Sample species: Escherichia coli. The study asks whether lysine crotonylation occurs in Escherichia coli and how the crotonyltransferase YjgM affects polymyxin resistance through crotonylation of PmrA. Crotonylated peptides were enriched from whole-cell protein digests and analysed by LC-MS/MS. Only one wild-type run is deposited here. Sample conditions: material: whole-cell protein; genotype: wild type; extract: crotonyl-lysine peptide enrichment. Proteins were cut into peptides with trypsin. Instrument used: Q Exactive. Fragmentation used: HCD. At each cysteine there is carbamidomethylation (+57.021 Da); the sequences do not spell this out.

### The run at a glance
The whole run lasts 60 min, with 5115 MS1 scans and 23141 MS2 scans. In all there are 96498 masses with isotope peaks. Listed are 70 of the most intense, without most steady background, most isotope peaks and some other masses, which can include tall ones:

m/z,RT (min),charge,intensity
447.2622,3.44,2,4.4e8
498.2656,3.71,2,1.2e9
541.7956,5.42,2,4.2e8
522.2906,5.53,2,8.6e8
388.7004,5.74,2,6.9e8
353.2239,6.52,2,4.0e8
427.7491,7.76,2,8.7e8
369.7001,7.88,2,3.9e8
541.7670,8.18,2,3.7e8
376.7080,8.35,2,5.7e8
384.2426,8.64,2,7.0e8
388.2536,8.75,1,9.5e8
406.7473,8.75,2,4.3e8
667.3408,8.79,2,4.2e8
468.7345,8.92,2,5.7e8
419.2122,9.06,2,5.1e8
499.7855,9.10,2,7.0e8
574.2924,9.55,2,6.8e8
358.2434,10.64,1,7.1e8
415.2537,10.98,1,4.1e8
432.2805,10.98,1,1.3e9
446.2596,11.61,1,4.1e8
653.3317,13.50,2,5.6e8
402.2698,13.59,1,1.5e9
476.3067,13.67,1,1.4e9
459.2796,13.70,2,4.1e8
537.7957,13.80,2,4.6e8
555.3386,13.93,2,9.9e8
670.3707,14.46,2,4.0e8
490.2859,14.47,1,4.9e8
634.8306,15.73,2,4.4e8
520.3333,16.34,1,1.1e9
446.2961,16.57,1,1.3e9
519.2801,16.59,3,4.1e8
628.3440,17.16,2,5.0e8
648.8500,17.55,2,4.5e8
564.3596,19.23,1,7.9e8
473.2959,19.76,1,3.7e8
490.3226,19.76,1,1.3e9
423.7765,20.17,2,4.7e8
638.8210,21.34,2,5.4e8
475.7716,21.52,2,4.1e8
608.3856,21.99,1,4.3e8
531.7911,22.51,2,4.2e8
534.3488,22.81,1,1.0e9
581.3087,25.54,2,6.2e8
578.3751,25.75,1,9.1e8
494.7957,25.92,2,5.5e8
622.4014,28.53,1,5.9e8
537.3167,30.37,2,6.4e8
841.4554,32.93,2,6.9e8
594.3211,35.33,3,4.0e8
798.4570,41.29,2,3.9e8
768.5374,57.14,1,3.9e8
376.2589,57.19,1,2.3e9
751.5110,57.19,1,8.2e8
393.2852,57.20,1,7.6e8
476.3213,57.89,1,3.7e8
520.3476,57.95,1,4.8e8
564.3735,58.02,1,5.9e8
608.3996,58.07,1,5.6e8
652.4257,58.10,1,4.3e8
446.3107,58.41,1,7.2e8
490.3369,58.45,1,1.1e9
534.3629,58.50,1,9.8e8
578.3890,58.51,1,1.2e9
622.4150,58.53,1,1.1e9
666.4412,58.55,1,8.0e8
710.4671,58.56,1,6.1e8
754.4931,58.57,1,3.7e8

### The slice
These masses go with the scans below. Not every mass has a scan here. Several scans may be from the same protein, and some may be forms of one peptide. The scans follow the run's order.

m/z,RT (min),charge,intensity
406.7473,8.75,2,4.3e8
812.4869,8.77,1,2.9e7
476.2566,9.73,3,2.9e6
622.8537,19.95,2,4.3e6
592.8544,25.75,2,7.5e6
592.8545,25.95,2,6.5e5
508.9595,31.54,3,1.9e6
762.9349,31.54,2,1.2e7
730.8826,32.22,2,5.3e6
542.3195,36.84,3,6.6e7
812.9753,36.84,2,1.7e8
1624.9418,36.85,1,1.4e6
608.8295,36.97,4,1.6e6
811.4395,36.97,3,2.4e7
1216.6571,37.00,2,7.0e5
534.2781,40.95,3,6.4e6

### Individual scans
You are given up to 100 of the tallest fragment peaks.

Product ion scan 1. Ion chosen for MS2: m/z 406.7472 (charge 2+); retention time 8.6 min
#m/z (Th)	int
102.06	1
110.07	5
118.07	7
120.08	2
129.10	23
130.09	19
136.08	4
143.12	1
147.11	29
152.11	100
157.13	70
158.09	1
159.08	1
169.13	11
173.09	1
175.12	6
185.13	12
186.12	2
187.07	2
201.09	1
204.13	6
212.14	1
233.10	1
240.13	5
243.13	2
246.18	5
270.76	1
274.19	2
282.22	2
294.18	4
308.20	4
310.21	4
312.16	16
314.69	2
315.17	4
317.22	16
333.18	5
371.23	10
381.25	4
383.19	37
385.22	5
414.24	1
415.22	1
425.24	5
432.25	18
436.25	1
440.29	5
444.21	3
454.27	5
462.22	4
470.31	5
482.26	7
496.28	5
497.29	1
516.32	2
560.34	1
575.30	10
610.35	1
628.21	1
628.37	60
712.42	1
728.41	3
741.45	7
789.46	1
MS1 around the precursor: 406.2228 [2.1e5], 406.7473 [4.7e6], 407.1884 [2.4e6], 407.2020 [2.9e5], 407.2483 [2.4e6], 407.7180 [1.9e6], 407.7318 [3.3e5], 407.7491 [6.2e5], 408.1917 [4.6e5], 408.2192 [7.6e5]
Annotation: 147.11: y1 +K | 246.18: y2 +V | 317.22: y3 +A | 432.25: y4 +D | 628.37: y5 +K(+68.03) | 314.69: y5²⁺ | 741.45: y6 +L | 371.23: y6²⁺ | 185.13: b2 +AL | 381.25: b3 +K(+68.03) | 496.28: b4 +D | 129.10: y1-H2O | 130.09: y1-NH3 | 414.24: y4-H2O | 415.22: y4-NH3 | 610.35: y5-H2O | 157.13: a2 | 159.08: DA-CO internal | 187.07: DA internal | 282.22: LK(+68.03)-CO internal | 310.21: LK(+68.03) internal | 312.16: K(+68.03)D internal | 383.19: K(+68.03)DA internal | 425.24: LK(+68.03)D internal | 482.26: K(+68.03)DAV internal
Call: ALK(+68.03)DAVK - very strong, 99%
Source protein: DNA-binding protein HU-alpha (hupA, P0ACF2)

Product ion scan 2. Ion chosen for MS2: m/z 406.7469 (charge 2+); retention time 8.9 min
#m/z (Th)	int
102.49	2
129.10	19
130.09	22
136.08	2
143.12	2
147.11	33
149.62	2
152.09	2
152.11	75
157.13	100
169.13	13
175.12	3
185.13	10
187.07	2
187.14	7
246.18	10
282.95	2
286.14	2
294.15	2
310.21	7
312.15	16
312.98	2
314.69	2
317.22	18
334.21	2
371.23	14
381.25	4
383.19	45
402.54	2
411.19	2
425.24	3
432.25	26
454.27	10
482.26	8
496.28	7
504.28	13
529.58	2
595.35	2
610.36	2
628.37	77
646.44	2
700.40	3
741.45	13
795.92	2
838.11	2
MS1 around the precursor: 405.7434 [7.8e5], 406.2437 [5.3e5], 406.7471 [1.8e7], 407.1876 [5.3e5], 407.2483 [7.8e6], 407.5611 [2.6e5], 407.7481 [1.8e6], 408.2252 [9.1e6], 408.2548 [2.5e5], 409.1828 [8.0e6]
Same precursor as scan 1 and at about the same time. Recurring here: that scan's y1, y2, y3, y4, y5, y5²⁺, y6 and y6²⁺.
Annotation: 147.11: y1 +K | 246.18: y2 +V | 317.22: y3 +A | 432.25: y4 +D | 628.37: y5 +K(+68.03) | 314.69: y5²⁺ | 741.45: y6 +L | 371.23: y6²⁺ | 185.13: b2 +AL | 381.25: b3 +K(+68.03) | 496.28: b4 +D | 129.10: y1-H2O | 130.09: y1-NH3 | 610.36: y5-H2O | 157.13: a2 | 187.07: DA internal | 286.14: DAV internal | 310.21: LK(+68.03) internal | 312.15: K(+68.03)D internal | 383.19: K(+68.03)DA internal | 425.24: LK(+68.03)D internal | 482.26: K(+68.03)DAV internal
Call: ALK(+68.03)DAVK - very strong, 99%
Source protein: DNA-binding protein HU-alpha (hupA, P0ACF2)

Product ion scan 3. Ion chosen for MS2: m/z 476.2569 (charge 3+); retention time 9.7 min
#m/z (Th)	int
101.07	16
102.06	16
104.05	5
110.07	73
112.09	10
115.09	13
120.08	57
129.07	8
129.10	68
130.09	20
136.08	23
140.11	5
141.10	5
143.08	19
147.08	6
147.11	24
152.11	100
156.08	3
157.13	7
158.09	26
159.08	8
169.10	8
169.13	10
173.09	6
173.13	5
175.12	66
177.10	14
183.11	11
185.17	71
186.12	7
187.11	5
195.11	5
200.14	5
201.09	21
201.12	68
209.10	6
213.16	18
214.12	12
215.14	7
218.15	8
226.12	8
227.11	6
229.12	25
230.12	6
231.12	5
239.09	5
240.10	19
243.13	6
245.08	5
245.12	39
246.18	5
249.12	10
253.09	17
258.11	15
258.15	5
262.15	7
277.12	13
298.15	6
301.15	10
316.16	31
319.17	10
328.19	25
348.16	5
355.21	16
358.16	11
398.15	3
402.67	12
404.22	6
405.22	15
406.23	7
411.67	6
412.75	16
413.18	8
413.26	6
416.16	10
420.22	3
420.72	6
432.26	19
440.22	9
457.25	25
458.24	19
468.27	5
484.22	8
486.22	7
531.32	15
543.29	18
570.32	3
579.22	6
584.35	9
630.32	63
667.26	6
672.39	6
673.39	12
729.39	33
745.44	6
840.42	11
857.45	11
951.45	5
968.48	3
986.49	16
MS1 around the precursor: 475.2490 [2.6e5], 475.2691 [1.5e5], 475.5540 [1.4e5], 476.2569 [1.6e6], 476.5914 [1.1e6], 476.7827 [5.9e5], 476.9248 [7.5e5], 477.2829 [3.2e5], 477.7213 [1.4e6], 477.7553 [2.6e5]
Annotation: 147.11: y1 +K | 218.15: y2 +A | 355.21: y3 +H | 543.29: y5 +ST | 630.32: y6 +S | 729.39: y7 +V | 857.45: y8 +Q | 986.49: y9 +E | 213.16: b2 +LV | 328.19: b3 +D | 570.32: b5 +IE | 129.10: y1-H2O | 130.09: y1-NH3 | 200.14: y2-H2O | 201.12: y2-NH3 | 840.42: y8-NH3 | 420.22: y8-H2O²⁺ | 420.72: y8-NH3²⁺ | 968.48: y9-H2O | 185.17: a2 | 358.16: DIE internal | 413.18: SSTH internal | 486.22: DIEQ internal | 101.07: immonium Q | 102.06: immonium E | 110.07: immonium H
Call: LVDIEQVSSTHAK - very strong, 99%
Source protein: DNA-directed RNA polymerase subunit alpha (rpoA, P0A7Z6)

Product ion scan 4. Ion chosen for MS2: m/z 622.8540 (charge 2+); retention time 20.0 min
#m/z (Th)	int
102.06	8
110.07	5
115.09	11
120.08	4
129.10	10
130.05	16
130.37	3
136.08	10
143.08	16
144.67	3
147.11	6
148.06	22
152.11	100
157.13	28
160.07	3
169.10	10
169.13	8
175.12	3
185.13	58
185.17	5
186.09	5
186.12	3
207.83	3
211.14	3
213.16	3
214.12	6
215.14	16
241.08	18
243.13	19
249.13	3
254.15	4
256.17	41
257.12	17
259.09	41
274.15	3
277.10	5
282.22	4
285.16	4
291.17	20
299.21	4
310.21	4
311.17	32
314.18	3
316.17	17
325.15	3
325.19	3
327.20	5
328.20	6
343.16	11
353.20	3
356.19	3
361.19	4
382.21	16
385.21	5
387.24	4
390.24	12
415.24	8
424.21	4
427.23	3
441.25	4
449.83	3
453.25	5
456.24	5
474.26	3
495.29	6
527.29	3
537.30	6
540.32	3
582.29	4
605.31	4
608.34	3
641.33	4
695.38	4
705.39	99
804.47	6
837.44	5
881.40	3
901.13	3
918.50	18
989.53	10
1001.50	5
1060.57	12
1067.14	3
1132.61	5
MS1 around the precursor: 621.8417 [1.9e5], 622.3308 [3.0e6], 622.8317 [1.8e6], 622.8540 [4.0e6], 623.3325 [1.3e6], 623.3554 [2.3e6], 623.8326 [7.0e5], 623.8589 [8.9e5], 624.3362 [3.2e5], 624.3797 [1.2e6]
Annotation: 147.11: y1 +K | 291.17: y3 +SG | 390.24: y4 +V | 537.30: y5 +F | 608.34: y6 +A | 705.39: y7 +P | 353.20: y7²⁺ | 804.47: y8 +V | 918.50: y9 +N | 989.53: y10 +A | 1060.57: y11 +A | 185.13: b2 +IA | 256.17: b3 +A | 327.20: b4 +A | 441.25: b5 +N | 540.32: b6 +V | 129.10: y1-H2O | 186.12: y2-H2O | 424.21: b5-NH3 | 157.13: a2 | 299.21: a4 | 214.12: AAA internal | 257.12: AAN internal | 285.16: ANV internal | 311.17: NVP internal | 316.17: PAF internal | 356.19: AANV internal | 382.21: ANVP internal | 120.08: immonium F
Call: IAAANVPAFVSGK - very strong, 99%
Source protein: DNA-binding protein HU-alpha (hupA, P0ACF2)

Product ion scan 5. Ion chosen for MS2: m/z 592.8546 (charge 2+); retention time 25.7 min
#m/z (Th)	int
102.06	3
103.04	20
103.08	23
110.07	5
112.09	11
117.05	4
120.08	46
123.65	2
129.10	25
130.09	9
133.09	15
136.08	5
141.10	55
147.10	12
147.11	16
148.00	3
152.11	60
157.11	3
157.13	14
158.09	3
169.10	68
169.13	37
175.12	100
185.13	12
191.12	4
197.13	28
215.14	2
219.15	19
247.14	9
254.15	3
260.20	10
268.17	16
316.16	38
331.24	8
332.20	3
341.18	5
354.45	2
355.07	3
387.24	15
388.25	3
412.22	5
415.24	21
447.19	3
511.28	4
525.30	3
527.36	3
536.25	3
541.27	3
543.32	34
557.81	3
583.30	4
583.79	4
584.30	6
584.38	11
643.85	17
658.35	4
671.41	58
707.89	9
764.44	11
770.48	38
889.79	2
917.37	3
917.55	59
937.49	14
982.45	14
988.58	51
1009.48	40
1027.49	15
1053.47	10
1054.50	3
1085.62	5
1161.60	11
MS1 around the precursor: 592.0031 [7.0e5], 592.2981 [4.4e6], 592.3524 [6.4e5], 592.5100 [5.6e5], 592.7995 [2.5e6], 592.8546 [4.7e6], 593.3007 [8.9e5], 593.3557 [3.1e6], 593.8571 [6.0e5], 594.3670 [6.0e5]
Annotation: 147.11: y1 +K | 260.20: y2 +L | 331.24: y3 +A | 527.36: y4 +K(+68.03) | 584.38: y5 +G | 671.41: y6 +S | 770.48: y7 +V | 917.55: y8 +F | 988.58: y9 +A | 543.32: y10²⁺ +P | 197.13: b2 +VP | 268.17: b3 +A | 415.24: b4 +F | 658.35: b7 +VSG | 129.10: y1-H2O | 130.09: y1-NH3 | 511.28: b10-NH3²⁺ | 169.13: a2 | 387.24: a4 | 316.16: PAF internal | 341.18: SGK(+68.03) internal | 412.22: SGK(+68.03)A internal | 120.08: immonium F
Call: VPAFVSGK(+68.03)ALK - strong, 90%
Source protein: DNA-binding protein HU-alpha (hupA, P0ACF2)

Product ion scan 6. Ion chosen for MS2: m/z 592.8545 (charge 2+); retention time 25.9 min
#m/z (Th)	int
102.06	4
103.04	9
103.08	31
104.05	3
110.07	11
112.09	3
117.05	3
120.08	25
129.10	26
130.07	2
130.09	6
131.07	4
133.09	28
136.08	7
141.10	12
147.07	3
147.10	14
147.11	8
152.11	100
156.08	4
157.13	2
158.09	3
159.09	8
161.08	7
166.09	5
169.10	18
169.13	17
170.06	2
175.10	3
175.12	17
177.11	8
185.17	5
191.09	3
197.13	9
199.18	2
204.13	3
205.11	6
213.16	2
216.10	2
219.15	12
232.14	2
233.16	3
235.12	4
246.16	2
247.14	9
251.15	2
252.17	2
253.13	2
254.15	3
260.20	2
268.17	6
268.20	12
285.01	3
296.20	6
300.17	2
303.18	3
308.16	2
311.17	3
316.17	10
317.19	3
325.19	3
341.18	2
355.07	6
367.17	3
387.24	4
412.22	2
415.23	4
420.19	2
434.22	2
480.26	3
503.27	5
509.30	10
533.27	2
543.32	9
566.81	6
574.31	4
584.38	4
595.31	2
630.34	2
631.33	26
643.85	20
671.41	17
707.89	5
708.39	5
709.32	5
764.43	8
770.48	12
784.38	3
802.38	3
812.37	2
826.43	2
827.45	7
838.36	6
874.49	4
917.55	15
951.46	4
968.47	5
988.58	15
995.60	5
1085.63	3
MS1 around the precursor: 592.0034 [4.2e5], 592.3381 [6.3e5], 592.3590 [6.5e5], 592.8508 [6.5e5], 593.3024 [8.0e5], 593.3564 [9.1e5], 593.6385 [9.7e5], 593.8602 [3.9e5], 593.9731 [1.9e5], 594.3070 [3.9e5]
Same precursor as scan 5 and at about the same time. The peaks in common include that scan's y1, y2, y5, y6, y7, y8, y9 and y10²⁺.
Annotation: 147.11: y1 +K | 260.20: y2 +L | 584.38: y5 +GK(+68.03)A | 671.41: y6 +S | 770.48: y7 +V | 917.55: y8 +F | 988.58: y9 +A | 1085.63: y10 +P | 543.32: y10²⁺ | 197.13: b2 +VP | 268.17: b3 +A | 415.23: b4 +F | 129.10: y1-H2O | 130.09: y1-NH3 | 169.13: a2 | 387.24: a4 | 120.08: immonium F
Call: VPAFVSGK(+68.03)ALK - strong, 90%
Source protein: DNA-binding protein HU-alpha (hupA, P0ACF2)

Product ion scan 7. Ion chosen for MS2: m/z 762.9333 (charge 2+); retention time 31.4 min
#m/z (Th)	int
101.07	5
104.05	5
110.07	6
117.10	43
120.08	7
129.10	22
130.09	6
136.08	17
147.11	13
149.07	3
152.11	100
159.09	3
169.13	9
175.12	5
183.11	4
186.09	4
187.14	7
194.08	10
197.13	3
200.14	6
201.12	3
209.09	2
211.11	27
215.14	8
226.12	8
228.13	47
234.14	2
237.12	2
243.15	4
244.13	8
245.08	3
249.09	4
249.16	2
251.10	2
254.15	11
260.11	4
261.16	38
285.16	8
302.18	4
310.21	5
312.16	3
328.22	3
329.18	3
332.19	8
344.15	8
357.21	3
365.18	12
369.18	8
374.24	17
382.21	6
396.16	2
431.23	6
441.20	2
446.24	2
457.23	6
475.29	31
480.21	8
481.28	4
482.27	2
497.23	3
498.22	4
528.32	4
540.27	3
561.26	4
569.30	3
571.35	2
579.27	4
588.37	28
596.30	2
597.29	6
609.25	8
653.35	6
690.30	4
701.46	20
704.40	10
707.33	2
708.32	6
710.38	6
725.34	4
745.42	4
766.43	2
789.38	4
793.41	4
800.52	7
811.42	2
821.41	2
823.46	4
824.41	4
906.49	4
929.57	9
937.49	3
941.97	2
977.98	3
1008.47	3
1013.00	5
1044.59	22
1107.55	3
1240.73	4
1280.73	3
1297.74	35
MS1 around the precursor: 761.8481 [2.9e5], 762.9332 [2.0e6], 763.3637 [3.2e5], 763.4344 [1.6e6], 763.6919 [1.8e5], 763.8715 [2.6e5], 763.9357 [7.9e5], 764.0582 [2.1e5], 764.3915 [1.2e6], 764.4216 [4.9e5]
Annotation: 147.11: y1 +K | 261.16: y2 +N | 374.24: y3 +L | 475.29: y4 +T | 588.37: y5 +L | 701.46: y6 +I | 800.52: y7 +V | 929.57: y8 +E | 1044.59: y9 +D | 1297.74: y11 +GK(+68.03) | 228.13: b2 +VQ | 285.16: b3 +G | 481.28: b4 +K(+68.03) | 596.30: b5 +D | 725.34: b6 +E | 824.41: b7 +V | 937.49: b8 +I | 129.10: y1-H2O | 130.09: y1-NH3 | 243.15: y2-H2O | 244.13: y2-NH3 | 357.21: y3-NH3 | 704.40: y12-H2O²⁺ | 211.11: b2-NH3 | 579.27: b5-NH3 | 708.32: b6-NH3 | 200.14: a2 | 186.09: QG internal | 187.14: LT-CO internal | 197.13: LT-H2O internal | 215.14: LT internal | 245.08: DE internal | 254.15: GK(+68.03) internal | 310.21: ILT-H2O internal | 312.16: K(+68.03)D internal | 328.22: ILT internal | 329.18: TLN internal | 344.15: DEV internal | 369.18: GK(+68.03)D internal | 382.21: QGK(+68.03) internal | 441.20: K(+68.03)DE internal | 457.23: DEVI internal | 497.23: QGK(+68.03)D internal | 498.22: GK(+68.03)DE internal | 540.27: K(+68.03)DEV internal | 101.07: immonium Q
Call: VQGK(+68.03)DEVILTLNK - very strong, 99%
Source protein: DNA-directed RNA polymerase subunit alpha (rpoA, P0A7Z6)

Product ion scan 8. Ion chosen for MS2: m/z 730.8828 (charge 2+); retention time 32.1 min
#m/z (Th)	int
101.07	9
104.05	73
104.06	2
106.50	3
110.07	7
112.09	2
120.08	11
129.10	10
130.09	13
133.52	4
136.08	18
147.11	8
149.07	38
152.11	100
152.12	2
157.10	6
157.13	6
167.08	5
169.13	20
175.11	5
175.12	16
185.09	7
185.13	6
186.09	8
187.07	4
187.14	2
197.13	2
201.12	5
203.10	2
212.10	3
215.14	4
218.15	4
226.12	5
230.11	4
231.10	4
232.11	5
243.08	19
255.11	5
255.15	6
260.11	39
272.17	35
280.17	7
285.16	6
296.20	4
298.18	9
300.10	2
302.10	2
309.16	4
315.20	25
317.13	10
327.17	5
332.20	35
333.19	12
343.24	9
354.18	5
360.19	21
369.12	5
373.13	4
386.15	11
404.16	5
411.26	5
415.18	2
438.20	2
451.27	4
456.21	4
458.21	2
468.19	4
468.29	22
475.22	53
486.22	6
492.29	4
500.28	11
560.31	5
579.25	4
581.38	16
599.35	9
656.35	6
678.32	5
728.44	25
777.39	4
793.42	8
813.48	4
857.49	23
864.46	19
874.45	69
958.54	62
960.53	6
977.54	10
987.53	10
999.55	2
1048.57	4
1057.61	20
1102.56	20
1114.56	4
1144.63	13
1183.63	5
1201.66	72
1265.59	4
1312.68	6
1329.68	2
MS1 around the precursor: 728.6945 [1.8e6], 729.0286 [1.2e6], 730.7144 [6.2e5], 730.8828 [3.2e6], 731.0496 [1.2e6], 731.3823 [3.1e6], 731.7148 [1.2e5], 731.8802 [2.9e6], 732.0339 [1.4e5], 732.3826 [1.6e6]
Annotation: 175.12: y1 +R | 272.17: y2 +P | 468.29: y3 +K(+68.03) | 581.38: y4 +L | 728.44: y5 +F | 857.49: y6 +E | 958.54: y7 +T | 1057.61: y8 +V | 1144.63: y9 +S | 1201.66: y10 +G | 260.11: b2 +MQ | 317.13: b3 +G | 404.16: b4 +S | 255.15: y2-NH3 | 451.27: y3-NH3 | 1312.68: y11-NH3 | 656.35: y11-H2O²⁺ | 243.08: b2-NH3 | 300.10: b3-NH3 | 386.15: b4-H2O | 232.11: a2 | 101.07: immonium Q | 104.05: immonium M | 112.09: immonium R-NH3 | 120.08: immonium F
Call: MQGSVTEFLK(+68.03)PR - very strong, 99%
Source protein: DNA-directed RNA polymerase subunit alpha (rpoA, P0A7Z6)

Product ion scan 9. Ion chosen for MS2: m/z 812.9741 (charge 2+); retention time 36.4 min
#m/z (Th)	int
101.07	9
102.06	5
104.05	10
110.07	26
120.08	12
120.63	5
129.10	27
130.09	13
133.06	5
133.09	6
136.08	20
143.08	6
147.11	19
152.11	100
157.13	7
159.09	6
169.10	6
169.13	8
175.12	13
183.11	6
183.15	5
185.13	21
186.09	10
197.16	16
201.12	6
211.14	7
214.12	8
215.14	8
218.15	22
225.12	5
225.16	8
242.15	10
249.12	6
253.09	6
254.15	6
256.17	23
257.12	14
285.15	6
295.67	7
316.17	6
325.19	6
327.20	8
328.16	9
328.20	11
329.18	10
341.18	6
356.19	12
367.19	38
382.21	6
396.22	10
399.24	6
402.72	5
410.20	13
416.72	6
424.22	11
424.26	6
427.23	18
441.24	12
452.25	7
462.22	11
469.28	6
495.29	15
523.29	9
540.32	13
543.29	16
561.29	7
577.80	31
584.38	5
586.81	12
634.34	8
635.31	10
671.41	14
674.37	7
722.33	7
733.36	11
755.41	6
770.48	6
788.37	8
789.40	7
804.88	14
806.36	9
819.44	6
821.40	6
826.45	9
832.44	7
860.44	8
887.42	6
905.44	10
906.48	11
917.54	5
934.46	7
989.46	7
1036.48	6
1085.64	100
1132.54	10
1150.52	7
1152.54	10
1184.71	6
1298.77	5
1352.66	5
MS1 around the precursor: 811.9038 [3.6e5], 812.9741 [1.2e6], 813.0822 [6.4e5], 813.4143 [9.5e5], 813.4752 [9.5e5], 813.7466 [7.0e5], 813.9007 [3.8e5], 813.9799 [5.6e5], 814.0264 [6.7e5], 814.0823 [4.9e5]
Relative to scan 5, this peptide measures about 440.24 Da heavier. The peaks in common include scan 5's y1, y5, y6, y7 and y8.
Annotation: 147.11: y1 +K | 584.38: y5 | 671.41: y6 +S | 770.48: y7 +V | 917.54: y8 +F | 1085.64: y10 +PA | 1184.71: y11 +V | 185.13: b2 +IA | 256.17: b3 +A | 327.20: b4 +A | 441.24: b5 +N | 540.32: b6 +V | 129.10: y1-H2O | 130.09: y1-NH3 | 424.22: b5-NH3 | 523.29: b6-NH3 | 674.37: b14-H2O²⁺ | 157.13: a2 | 214.12: AAA internal | 257.12: AAN internal | 285.15: ANV internal | 316.17: PAF internal | 325.19: GK(+68.03)A internal | 328.16: AAAN internal | 341.18: SGK(+68.03) internal | 356.19: AANV internal | 382.21: ANVP internal | 120.08: immonium F
Call: IAAANVPAFVSGK(+68.03)ALK - very strong, 98%
Source protein: DNA-binding protein HU-alpha (hupA, P0ACF2)

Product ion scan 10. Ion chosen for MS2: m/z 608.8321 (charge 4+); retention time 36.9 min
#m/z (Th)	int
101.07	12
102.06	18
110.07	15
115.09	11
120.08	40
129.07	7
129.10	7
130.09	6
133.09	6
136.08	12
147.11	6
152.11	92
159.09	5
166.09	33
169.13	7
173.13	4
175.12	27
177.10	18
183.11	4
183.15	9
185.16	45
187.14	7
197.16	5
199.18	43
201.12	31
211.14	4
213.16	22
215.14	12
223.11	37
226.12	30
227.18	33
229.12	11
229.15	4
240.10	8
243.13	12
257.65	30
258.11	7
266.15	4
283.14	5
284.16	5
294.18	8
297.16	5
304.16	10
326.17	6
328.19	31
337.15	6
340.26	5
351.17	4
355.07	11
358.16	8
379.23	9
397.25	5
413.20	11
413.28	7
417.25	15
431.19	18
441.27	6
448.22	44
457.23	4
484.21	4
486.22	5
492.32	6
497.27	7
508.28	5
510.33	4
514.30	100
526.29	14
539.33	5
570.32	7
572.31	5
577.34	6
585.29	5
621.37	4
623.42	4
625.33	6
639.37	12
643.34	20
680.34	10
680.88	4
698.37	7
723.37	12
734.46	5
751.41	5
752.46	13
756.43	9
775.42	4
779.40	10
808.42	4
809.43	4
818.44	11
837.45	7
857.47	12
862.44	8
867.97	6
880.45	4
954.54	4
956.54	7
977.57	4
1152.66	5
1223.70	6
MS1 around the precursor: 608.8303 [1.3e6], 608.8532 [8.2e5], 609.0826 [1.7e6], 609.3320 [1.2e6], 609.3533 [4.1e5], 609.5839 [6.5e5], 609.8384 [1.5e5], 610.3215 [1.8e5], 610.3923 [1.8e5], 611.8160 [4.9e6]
Compared with scan 3, this peptide measures about 1005.55 Da heavier. The peaks in common include that scan's b2, b3 and b5. Shifted by that mass: scan 3's y1 to 1152.66 (y9 here), y2 to 1223.70 (y10 here).
Annotation: 175.12: y1 +R | 304.16: y2 +E | 417.25: y3 +L | 514.30: y4 +P | 257.65: y4²⁺ | 643.34: y5 +E | 756.43: y6 +L | 857.47: y7 +T | 956.54: y8 +V | 1152.66: y9 +K(+68.03) | 1223.70: y10 +A | 680.88: y11²⁺ +H | 818.44: y14²⁺ +SST | 867.97: y15²⁺ +V | 213.16: b2 +LV | 328.19: b3 +D | 441.27: b4 +I | 570.32: b5 +E | 698.37: b6 +Q | 497.27: y4-NH3 | 625.33: y5-H2O | 809.43: y14-H2O²⁺ | 185.16: a2 | 413.28: a4 | 358.16: DIE internal | 379.23: K(+68.03)VT-H2O internal | 397.25: K(+68.03)VT internal | 457.23: VDIE internal | 486.22: DIEQ internal | 510.33: K(+68.03)VTL internal | 101.07: immonium Q | 102.06: immonium E | 110.07: immonium H
Call: LVDIEQVSSTHAK(+68.03)VTLEPLER - very strong, 99%
Source protein: DNA-directed RNA polymerase subunit alpha (rpoA, P0A7Z6)

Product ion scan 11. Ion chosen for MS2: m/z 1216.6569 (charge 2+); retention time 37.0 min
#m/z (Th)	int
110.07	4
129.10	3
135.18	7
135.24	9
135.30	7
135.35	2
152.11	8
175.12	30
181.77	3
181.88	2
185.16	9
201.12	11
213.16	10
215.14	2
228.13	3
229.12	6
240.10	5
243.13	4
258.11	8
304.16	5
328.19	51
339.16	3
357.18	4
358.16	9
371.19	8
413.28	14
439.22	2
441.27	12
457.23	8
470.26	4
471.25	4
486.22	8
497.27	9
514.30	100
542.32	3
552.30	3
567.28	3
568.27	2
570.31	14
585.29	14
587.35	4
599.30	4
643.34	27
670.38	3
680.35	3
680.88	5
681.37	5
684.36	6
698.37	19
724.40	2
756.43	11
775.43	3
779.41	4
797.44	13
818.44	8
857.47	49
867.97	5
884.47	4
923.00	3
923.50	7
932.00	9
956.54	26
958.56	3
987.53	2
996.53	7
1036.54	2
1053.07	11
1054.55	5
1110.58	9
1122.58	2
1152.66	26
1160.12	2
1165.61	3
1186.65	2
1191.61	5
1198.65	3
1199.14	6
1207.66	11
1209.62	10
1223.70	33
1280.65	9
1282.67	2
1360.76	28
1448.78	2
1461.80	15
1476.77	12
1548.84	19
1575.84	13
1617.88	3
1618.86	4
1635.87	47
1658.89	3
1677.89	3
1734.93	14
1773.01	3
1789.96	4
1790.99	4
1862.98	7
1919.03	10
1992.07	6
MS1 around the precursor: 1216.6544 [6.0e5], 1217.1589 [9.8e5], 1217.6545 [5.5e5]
Same neutral mass as scan 10, in a different charge state and at about the same time. Shared peaks include scan 10's y6, y7, y8, y9, y10, y11²⁺, y14²⁺ and y15²⁺.
Annotation: 175.12: y1 +R | 304.16: y2 +E | 514.30: y4 +PL | 643.34: y5 +E | 756.43: y6 +L | 857.47: y7 +T | 956.54: y8 +V | 1152.66: y9 +K(+68.03) | 1223.70: y10 +A | 1360.76: y11 +H | 680.88: y11²⁺ | 1461.80: y12 +T | 1548.84: y13 +S | 1635.87: y14 +S | 818.44: y14²⁺ | 1734.93: y15 +V | 867.97: y15²⁺ | 1862.98: y16 +Q | 932.00: y16²⁺ | 996.53: y17²⁺ +E | 1053.07: y18²⁺ +I | 1110.58: y19²⁺ +D | 1160.12: y20²⁺ +V | 213.16: b2 +LV | 328.19: b3 +D | 441.27: b4 +I | 570.31: b5 +E | 698.37: b6 +Q | 797.44: b7 +V | 884.47: b8 +S | 1209.62: b11 +STH | 1280.65: b12 +A | 1476.77: b13 +K(+68.03) | 1575.84: b14 +V | 1789.96: b16 +TL | 1919.03: b17 +E | 497.27: y4-NH3 | 923.00: y16-H2O²⁺ | 923.50: y16-NH3²⁺ | 552.30: b5-H2O | 1054.55: b10-H2O | 1191.61: b11-H2O | 779.41: b14-H2O²⁺ | 185.16: a2 | 413.28: a4 | 542.32: a5 | 670.38: a6 | 1448.78: a13 | 1207.66: precursor-H2O²⁺ | 201.12: VT internal | 215.14: TL internal | 228.13: QV internal | 229.12: DI internal | 240.10: EQ-H2O internal | 243.13: IE internal | 258.11: EQ internal | 339.16: EQV-H2O internal | 357.18: EQV internal | 358.16: DIE internal | 371.19: IEQ internal | 457.23: VDIE internal | 470.26: IEQV internal | 486.22: DIEQ internal | 110.07: immonium H
Call: LVDIEQVSSTHAK(+68.03)VTLEPLER - very strong, 99%
Source protein: DNA-directed RNA polymerase subunit alpha (rpoA, P0A7Z6)

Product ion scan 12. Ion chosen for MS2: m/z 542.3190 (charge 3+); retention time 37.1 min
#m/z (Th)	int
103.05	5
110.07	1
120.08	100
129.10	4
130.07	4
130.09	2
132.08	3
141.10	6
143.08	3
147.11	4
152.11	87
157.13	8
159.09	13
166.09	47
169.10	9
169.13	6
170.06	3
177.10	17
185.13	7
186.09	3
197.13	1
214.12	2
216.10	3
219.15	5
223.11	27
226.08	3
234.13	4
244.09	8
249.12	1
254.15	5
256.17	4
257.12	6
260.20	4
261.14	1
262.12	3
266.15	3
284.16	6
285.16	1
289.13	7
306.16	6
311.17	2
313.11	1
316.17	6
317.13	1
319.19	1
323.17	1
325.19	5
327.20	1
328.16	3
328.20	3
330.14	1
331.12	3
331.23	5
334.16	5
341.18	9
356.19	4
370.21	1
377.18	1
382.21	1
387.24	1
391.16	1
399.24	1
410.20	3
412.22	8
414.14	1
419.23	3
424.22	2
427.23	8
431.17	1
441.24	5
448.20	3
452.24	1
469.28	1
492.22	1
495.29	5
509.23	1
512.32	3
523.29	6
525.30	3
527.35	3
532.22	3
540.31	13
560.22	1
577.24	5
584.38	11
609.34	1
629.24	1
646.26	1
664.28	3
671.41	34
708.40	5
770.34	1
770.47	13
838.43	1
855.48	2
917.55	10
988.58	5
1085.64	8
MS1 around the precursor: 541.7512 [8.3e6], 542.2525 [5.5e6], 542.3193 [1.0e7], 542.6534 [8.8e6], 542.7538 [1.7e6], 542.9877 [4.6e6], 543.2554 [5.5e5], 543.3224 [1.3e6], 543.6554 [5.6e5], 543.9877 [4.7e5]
Same neutral mass as scan 9, in a different charge state. The peaks in common include that scan's b5, b6, y1, y5, y6, y7, y8 and y10.
Annotation: 147.11: y1 +K | 260.20: y2 +L | 331.23: y3 +A | 527.35: y4 +K(+68.03) | 584.38: y5 +G | 671.41: y6 +S | 770.47: y7 +V | 917.55: y8 +F | 988.58: y9 +A | 1085.64: y10 +P | 185.13: b2 +IA | 256.17: b3 +A | 327.20: b4 +A | 441.24: b5 +N | 540.31: b6 +V | 708.40: b8 +PA | 855.48: b9 +F | 129.10: y1-H2O | 130.09: y1-NH3 | 424.22: b5-NH3 | 523.29: b6-NH3 | 157.13: a2 | 512.32: a6 | 214.12: AAA internal | 257.12: AAN internal | 285.16: ANV internal | 311.17: NVP internal | 316.17: PAF internal | 323.17: SGK(+68.03)-H2O internal | 325.19: GK(+68.03)A internal | 328.16: AAAN internal | 341.18: SGK(+68.03) internal | 356.19: AANV internal | 382.21: ANVP internal | 412.22: SGK(+68.03)A internal | 120.08: immonium F
Call: IAAANVPAFVSGK(+68.03)ALK - very strong, 99%
Source protein: DNA-binding protein HU-alpha (hupA, P0ACF2)

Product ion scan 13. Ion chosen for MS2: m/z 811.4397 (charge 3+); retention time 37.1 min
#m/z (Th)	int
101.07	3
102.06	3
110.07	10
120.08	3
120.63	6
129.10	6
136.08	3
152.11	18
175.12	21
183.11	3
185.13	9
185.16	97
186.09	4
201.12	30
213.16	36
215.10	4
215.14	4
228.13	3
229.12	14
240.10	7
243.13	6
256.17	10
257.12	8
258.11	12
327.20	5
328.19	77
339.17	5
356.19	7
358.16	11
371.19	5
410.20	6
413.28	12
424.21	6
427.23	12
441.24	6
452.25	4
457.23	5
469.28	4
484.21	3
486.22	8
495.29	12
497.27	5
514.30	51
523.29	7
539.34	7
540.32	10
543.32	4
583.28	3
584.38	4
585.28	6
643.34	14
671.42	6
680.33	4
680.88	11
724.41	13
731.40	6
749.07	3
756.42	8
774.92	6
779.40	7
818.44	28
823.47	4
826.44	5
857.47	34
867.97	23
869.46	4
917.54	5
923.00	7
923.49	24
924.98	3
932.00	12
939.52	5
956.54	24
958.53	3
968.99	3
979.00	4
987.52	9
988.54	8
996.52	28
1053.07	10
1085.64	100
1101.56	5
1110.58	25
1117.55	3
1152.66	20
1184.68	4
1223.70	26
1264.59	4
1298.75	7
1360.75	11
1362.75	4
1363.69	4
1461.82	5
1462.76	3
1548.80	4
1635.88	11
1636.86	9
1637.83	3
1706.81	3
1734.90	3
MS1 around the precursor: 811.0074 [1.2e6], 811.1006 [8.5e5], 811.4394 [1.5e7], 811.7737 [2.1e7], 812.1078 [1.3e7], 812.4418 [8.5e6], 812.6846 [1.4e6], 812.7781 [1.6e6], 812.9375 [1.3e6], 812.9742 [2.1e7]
The same neutral mass as scan 11, at another charge and at about the same time. Shared peaks include that scan's y12, y14, y14²⁺, y15²⁺, y16²⁺, y17²⁺, y18²⁺ and y19²⁺.
Annotation: 175.12: y1 +R | 514.30: y4 +PLE | 643.34: y5 +E | 756.42: y6 +L | 857.47: y7 +T | 956.54: y8 +V | 1152.66: y9 +K(+68.03) | 1223.70: y10 +A | 1360.75: y11 +H | 680.88: y11²⁺ | 1461.82: y12 +T | 731.40: y12²⁺ | 774.92: y13²⁺ +S | 1635.88: y14 +S | 818.44: y14²⁺ | 867.97: y15²⁺ +V | 932.00: y16²⁺ +Q | 996.52: y17²⁺ +E | 1053.07: y18²⁺ +I | 1110.58: y19²⁺ +D | 213.16: b2 +LV | 328.19: b3 +D | 497.27: y4-NH3 | 939.52: y8-NH3 | 923.00: y16-H2O²⁺ | 923.49: y16-NH3²⁺ | 987.52: y17-H2O²⁺ | 185.16: a2 | 183.11: VT-H2O internal | 201.12: VT internal | 215.10: VD internal | 215.14: TL internal | 228.13: QV internal | 229.12: DI internal | 240.10: EQ-H2O internal | 243.13: IE internal | 258.11: EQ internal | 358.16: DIE internal | 371.19: IEQ internal | 457.23: VDIE internal | 486.22: DIEQ internal | 101.07: immonium Q | 102.06: immonium E | 110.07: immonium H
Call: LVDIEQVSSTHAK(+68.03)VTLEPLER - very strong, 99%
Source protein: DNA-directed RNA polymerase subunit alpha (rpoA, P0A7Z6)

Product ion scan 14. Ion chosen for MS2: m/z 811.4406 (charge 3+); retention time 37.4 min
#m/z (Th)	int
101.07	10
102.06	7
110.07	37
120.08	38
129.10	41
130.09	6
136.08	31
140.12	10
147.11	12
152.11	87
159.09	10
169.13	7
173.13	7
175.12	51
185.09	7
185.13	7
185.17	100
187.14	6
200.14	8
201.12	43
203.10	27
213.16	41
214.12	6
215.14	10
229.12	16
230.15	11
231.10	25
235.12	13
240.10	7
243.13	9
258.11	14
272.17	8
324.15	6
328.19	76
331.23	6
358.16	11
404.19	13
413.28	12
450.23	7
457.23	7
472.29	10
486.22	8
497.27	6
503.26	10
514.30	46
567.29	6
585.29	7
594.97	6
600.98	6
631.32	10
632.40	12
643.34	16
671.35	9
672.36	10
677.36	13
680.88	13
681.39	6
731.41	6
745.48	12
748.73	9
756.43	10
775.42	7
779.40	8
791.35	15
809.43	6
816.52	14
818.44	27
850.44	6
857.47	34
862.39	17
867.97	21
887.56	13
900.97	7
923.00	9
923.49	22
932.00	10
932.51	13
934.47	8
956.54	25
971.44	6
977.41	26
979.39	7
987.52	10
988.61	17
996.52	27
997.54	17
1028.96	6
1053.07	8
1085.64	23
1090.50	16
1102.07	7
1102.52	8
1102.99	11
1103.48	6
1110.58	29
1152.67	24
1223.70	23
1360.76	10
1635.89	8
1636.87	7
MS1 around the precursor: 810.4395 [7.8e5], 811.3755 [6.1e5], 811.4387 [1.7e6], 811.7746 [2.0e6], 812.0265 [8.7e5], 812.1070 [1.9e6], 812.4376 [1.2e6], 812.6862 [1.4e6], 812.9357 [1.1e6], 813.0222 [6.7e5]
The same neutral mass as scan 10, in a different charge state and at about the same time. Recurring here: that scan's y6, y7, y8, y9, y10, y11²⁺, y14²⁺ and y15²⁺.
Annotation: 175.12: y1 +R | 514.30: y4 +PLE | 643.34: y5 +E | 756.43: y6 +L | 857.47: y7 +T | 956.54: y8 +V | 1152.67: y9 +K(+68.03) | 1223.70: y10 +A | 1360.76: y11 +H | 680.88: y11²⁺ | 731.41: y12²⁺ +T | 818.44: y14²⁺ +SS | 867.97: y15²⁺ +V | 932.00: y16²⁺ +Q | 996.52: y17²⁺ +E | 1053.07: y18²⁺ +I | 1110.58: y19²⁺ +D | 213.16: b2 +LV | 328.19: b3 +D | 497.27: y4-NH3 | 809.43: y14-H2O²⁺ | 923.00: y16-H2O²⁺ | 923.49: y16-NH3²⁺ | 987.52: y17-H2O²⁺ | 1102.07: y19-NH3²⁺ | 185.17: a2 | 173.13: VT-CO internal | 187.14: TL-CO internal | 201.12: VT internal | 215.14: TL internal | 229.12: DI internal | 240.10: EQ-H2O internal | 243.13: IE internal | 258.11: EQ internal | 358.16: DIE internal | 457.23: VDIE internal | 486.22: DIEQ internal | 101.07: immonium Q | 102.06: immonium E | 110.07: immonium H | 932.51: y16²⁺ 13C
Call: LVDIEQVSSTHAK(+68.03)VTLEPLER - very strong, 99%
Source protein: DNA-directed RNA polymerase subunit alpha (rpoA, P0A7Z6)

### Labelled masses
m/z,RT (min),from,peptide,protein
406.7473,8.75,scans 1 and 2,ALK(+68.03)DAVK,hupA
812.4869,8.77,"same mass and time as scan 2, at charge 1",ALK(+68.03)DAVK,hupA
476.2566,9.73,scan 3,LVDIEQVSSTHAK,rpoA
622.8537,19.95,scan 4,IAAANVPAFVSGK,hupA
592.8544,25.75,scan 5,VPAFVSGK(+68.03)ALK,hupA
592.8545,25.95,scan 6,VPAFVSGK(+68.03)ALK,hupA
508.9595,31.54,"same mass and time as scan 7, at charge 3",VQGK(+68.03)DEVILTLNK,rpoA
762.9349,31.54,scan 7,VQGK(+68.03)DEVILTLNK,rpoA
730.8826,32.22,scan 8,MQGSVTEFLK(+68.03)PR,rpoA
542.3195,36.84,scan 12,IAAANVPAFVSGK(+68.03)ALK,hupA
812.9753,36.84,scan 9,IAAANVPAFVSGK(+68.03)ALK,hupA
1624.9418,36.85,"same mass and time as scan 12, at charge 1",IAAANVPAFVSGK(+68.03)ALK,hupA
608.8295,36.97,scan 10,LVDIEQVSSTHAK(+68.03)VTLEPLER,rpoA
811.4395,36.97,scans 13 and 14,LVDIEQVSSTHAK(+68.03)VTLEPLER,rpoA
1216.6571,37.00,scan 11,LVDIEQVSSTHAK(+68.03)VTLEPLER,rpoA
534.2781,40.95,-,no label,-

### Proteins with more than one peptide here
- Scans 1, 2, 4, 5, 6, 9 and 12: 4 peptides of DNA-binding protein HU-alpha (hupA, P0ACF2). These scans cover residues 71-90 of its 90 residues.
- Scans 3, 7, 8, 10, 11, 13 and 14: 4 peptides of DNA-directed RNA polymerase subunit alpha (rpoA, P0A7Z6). These scans cover residues 1-33 and 92-104 of its 329 residues.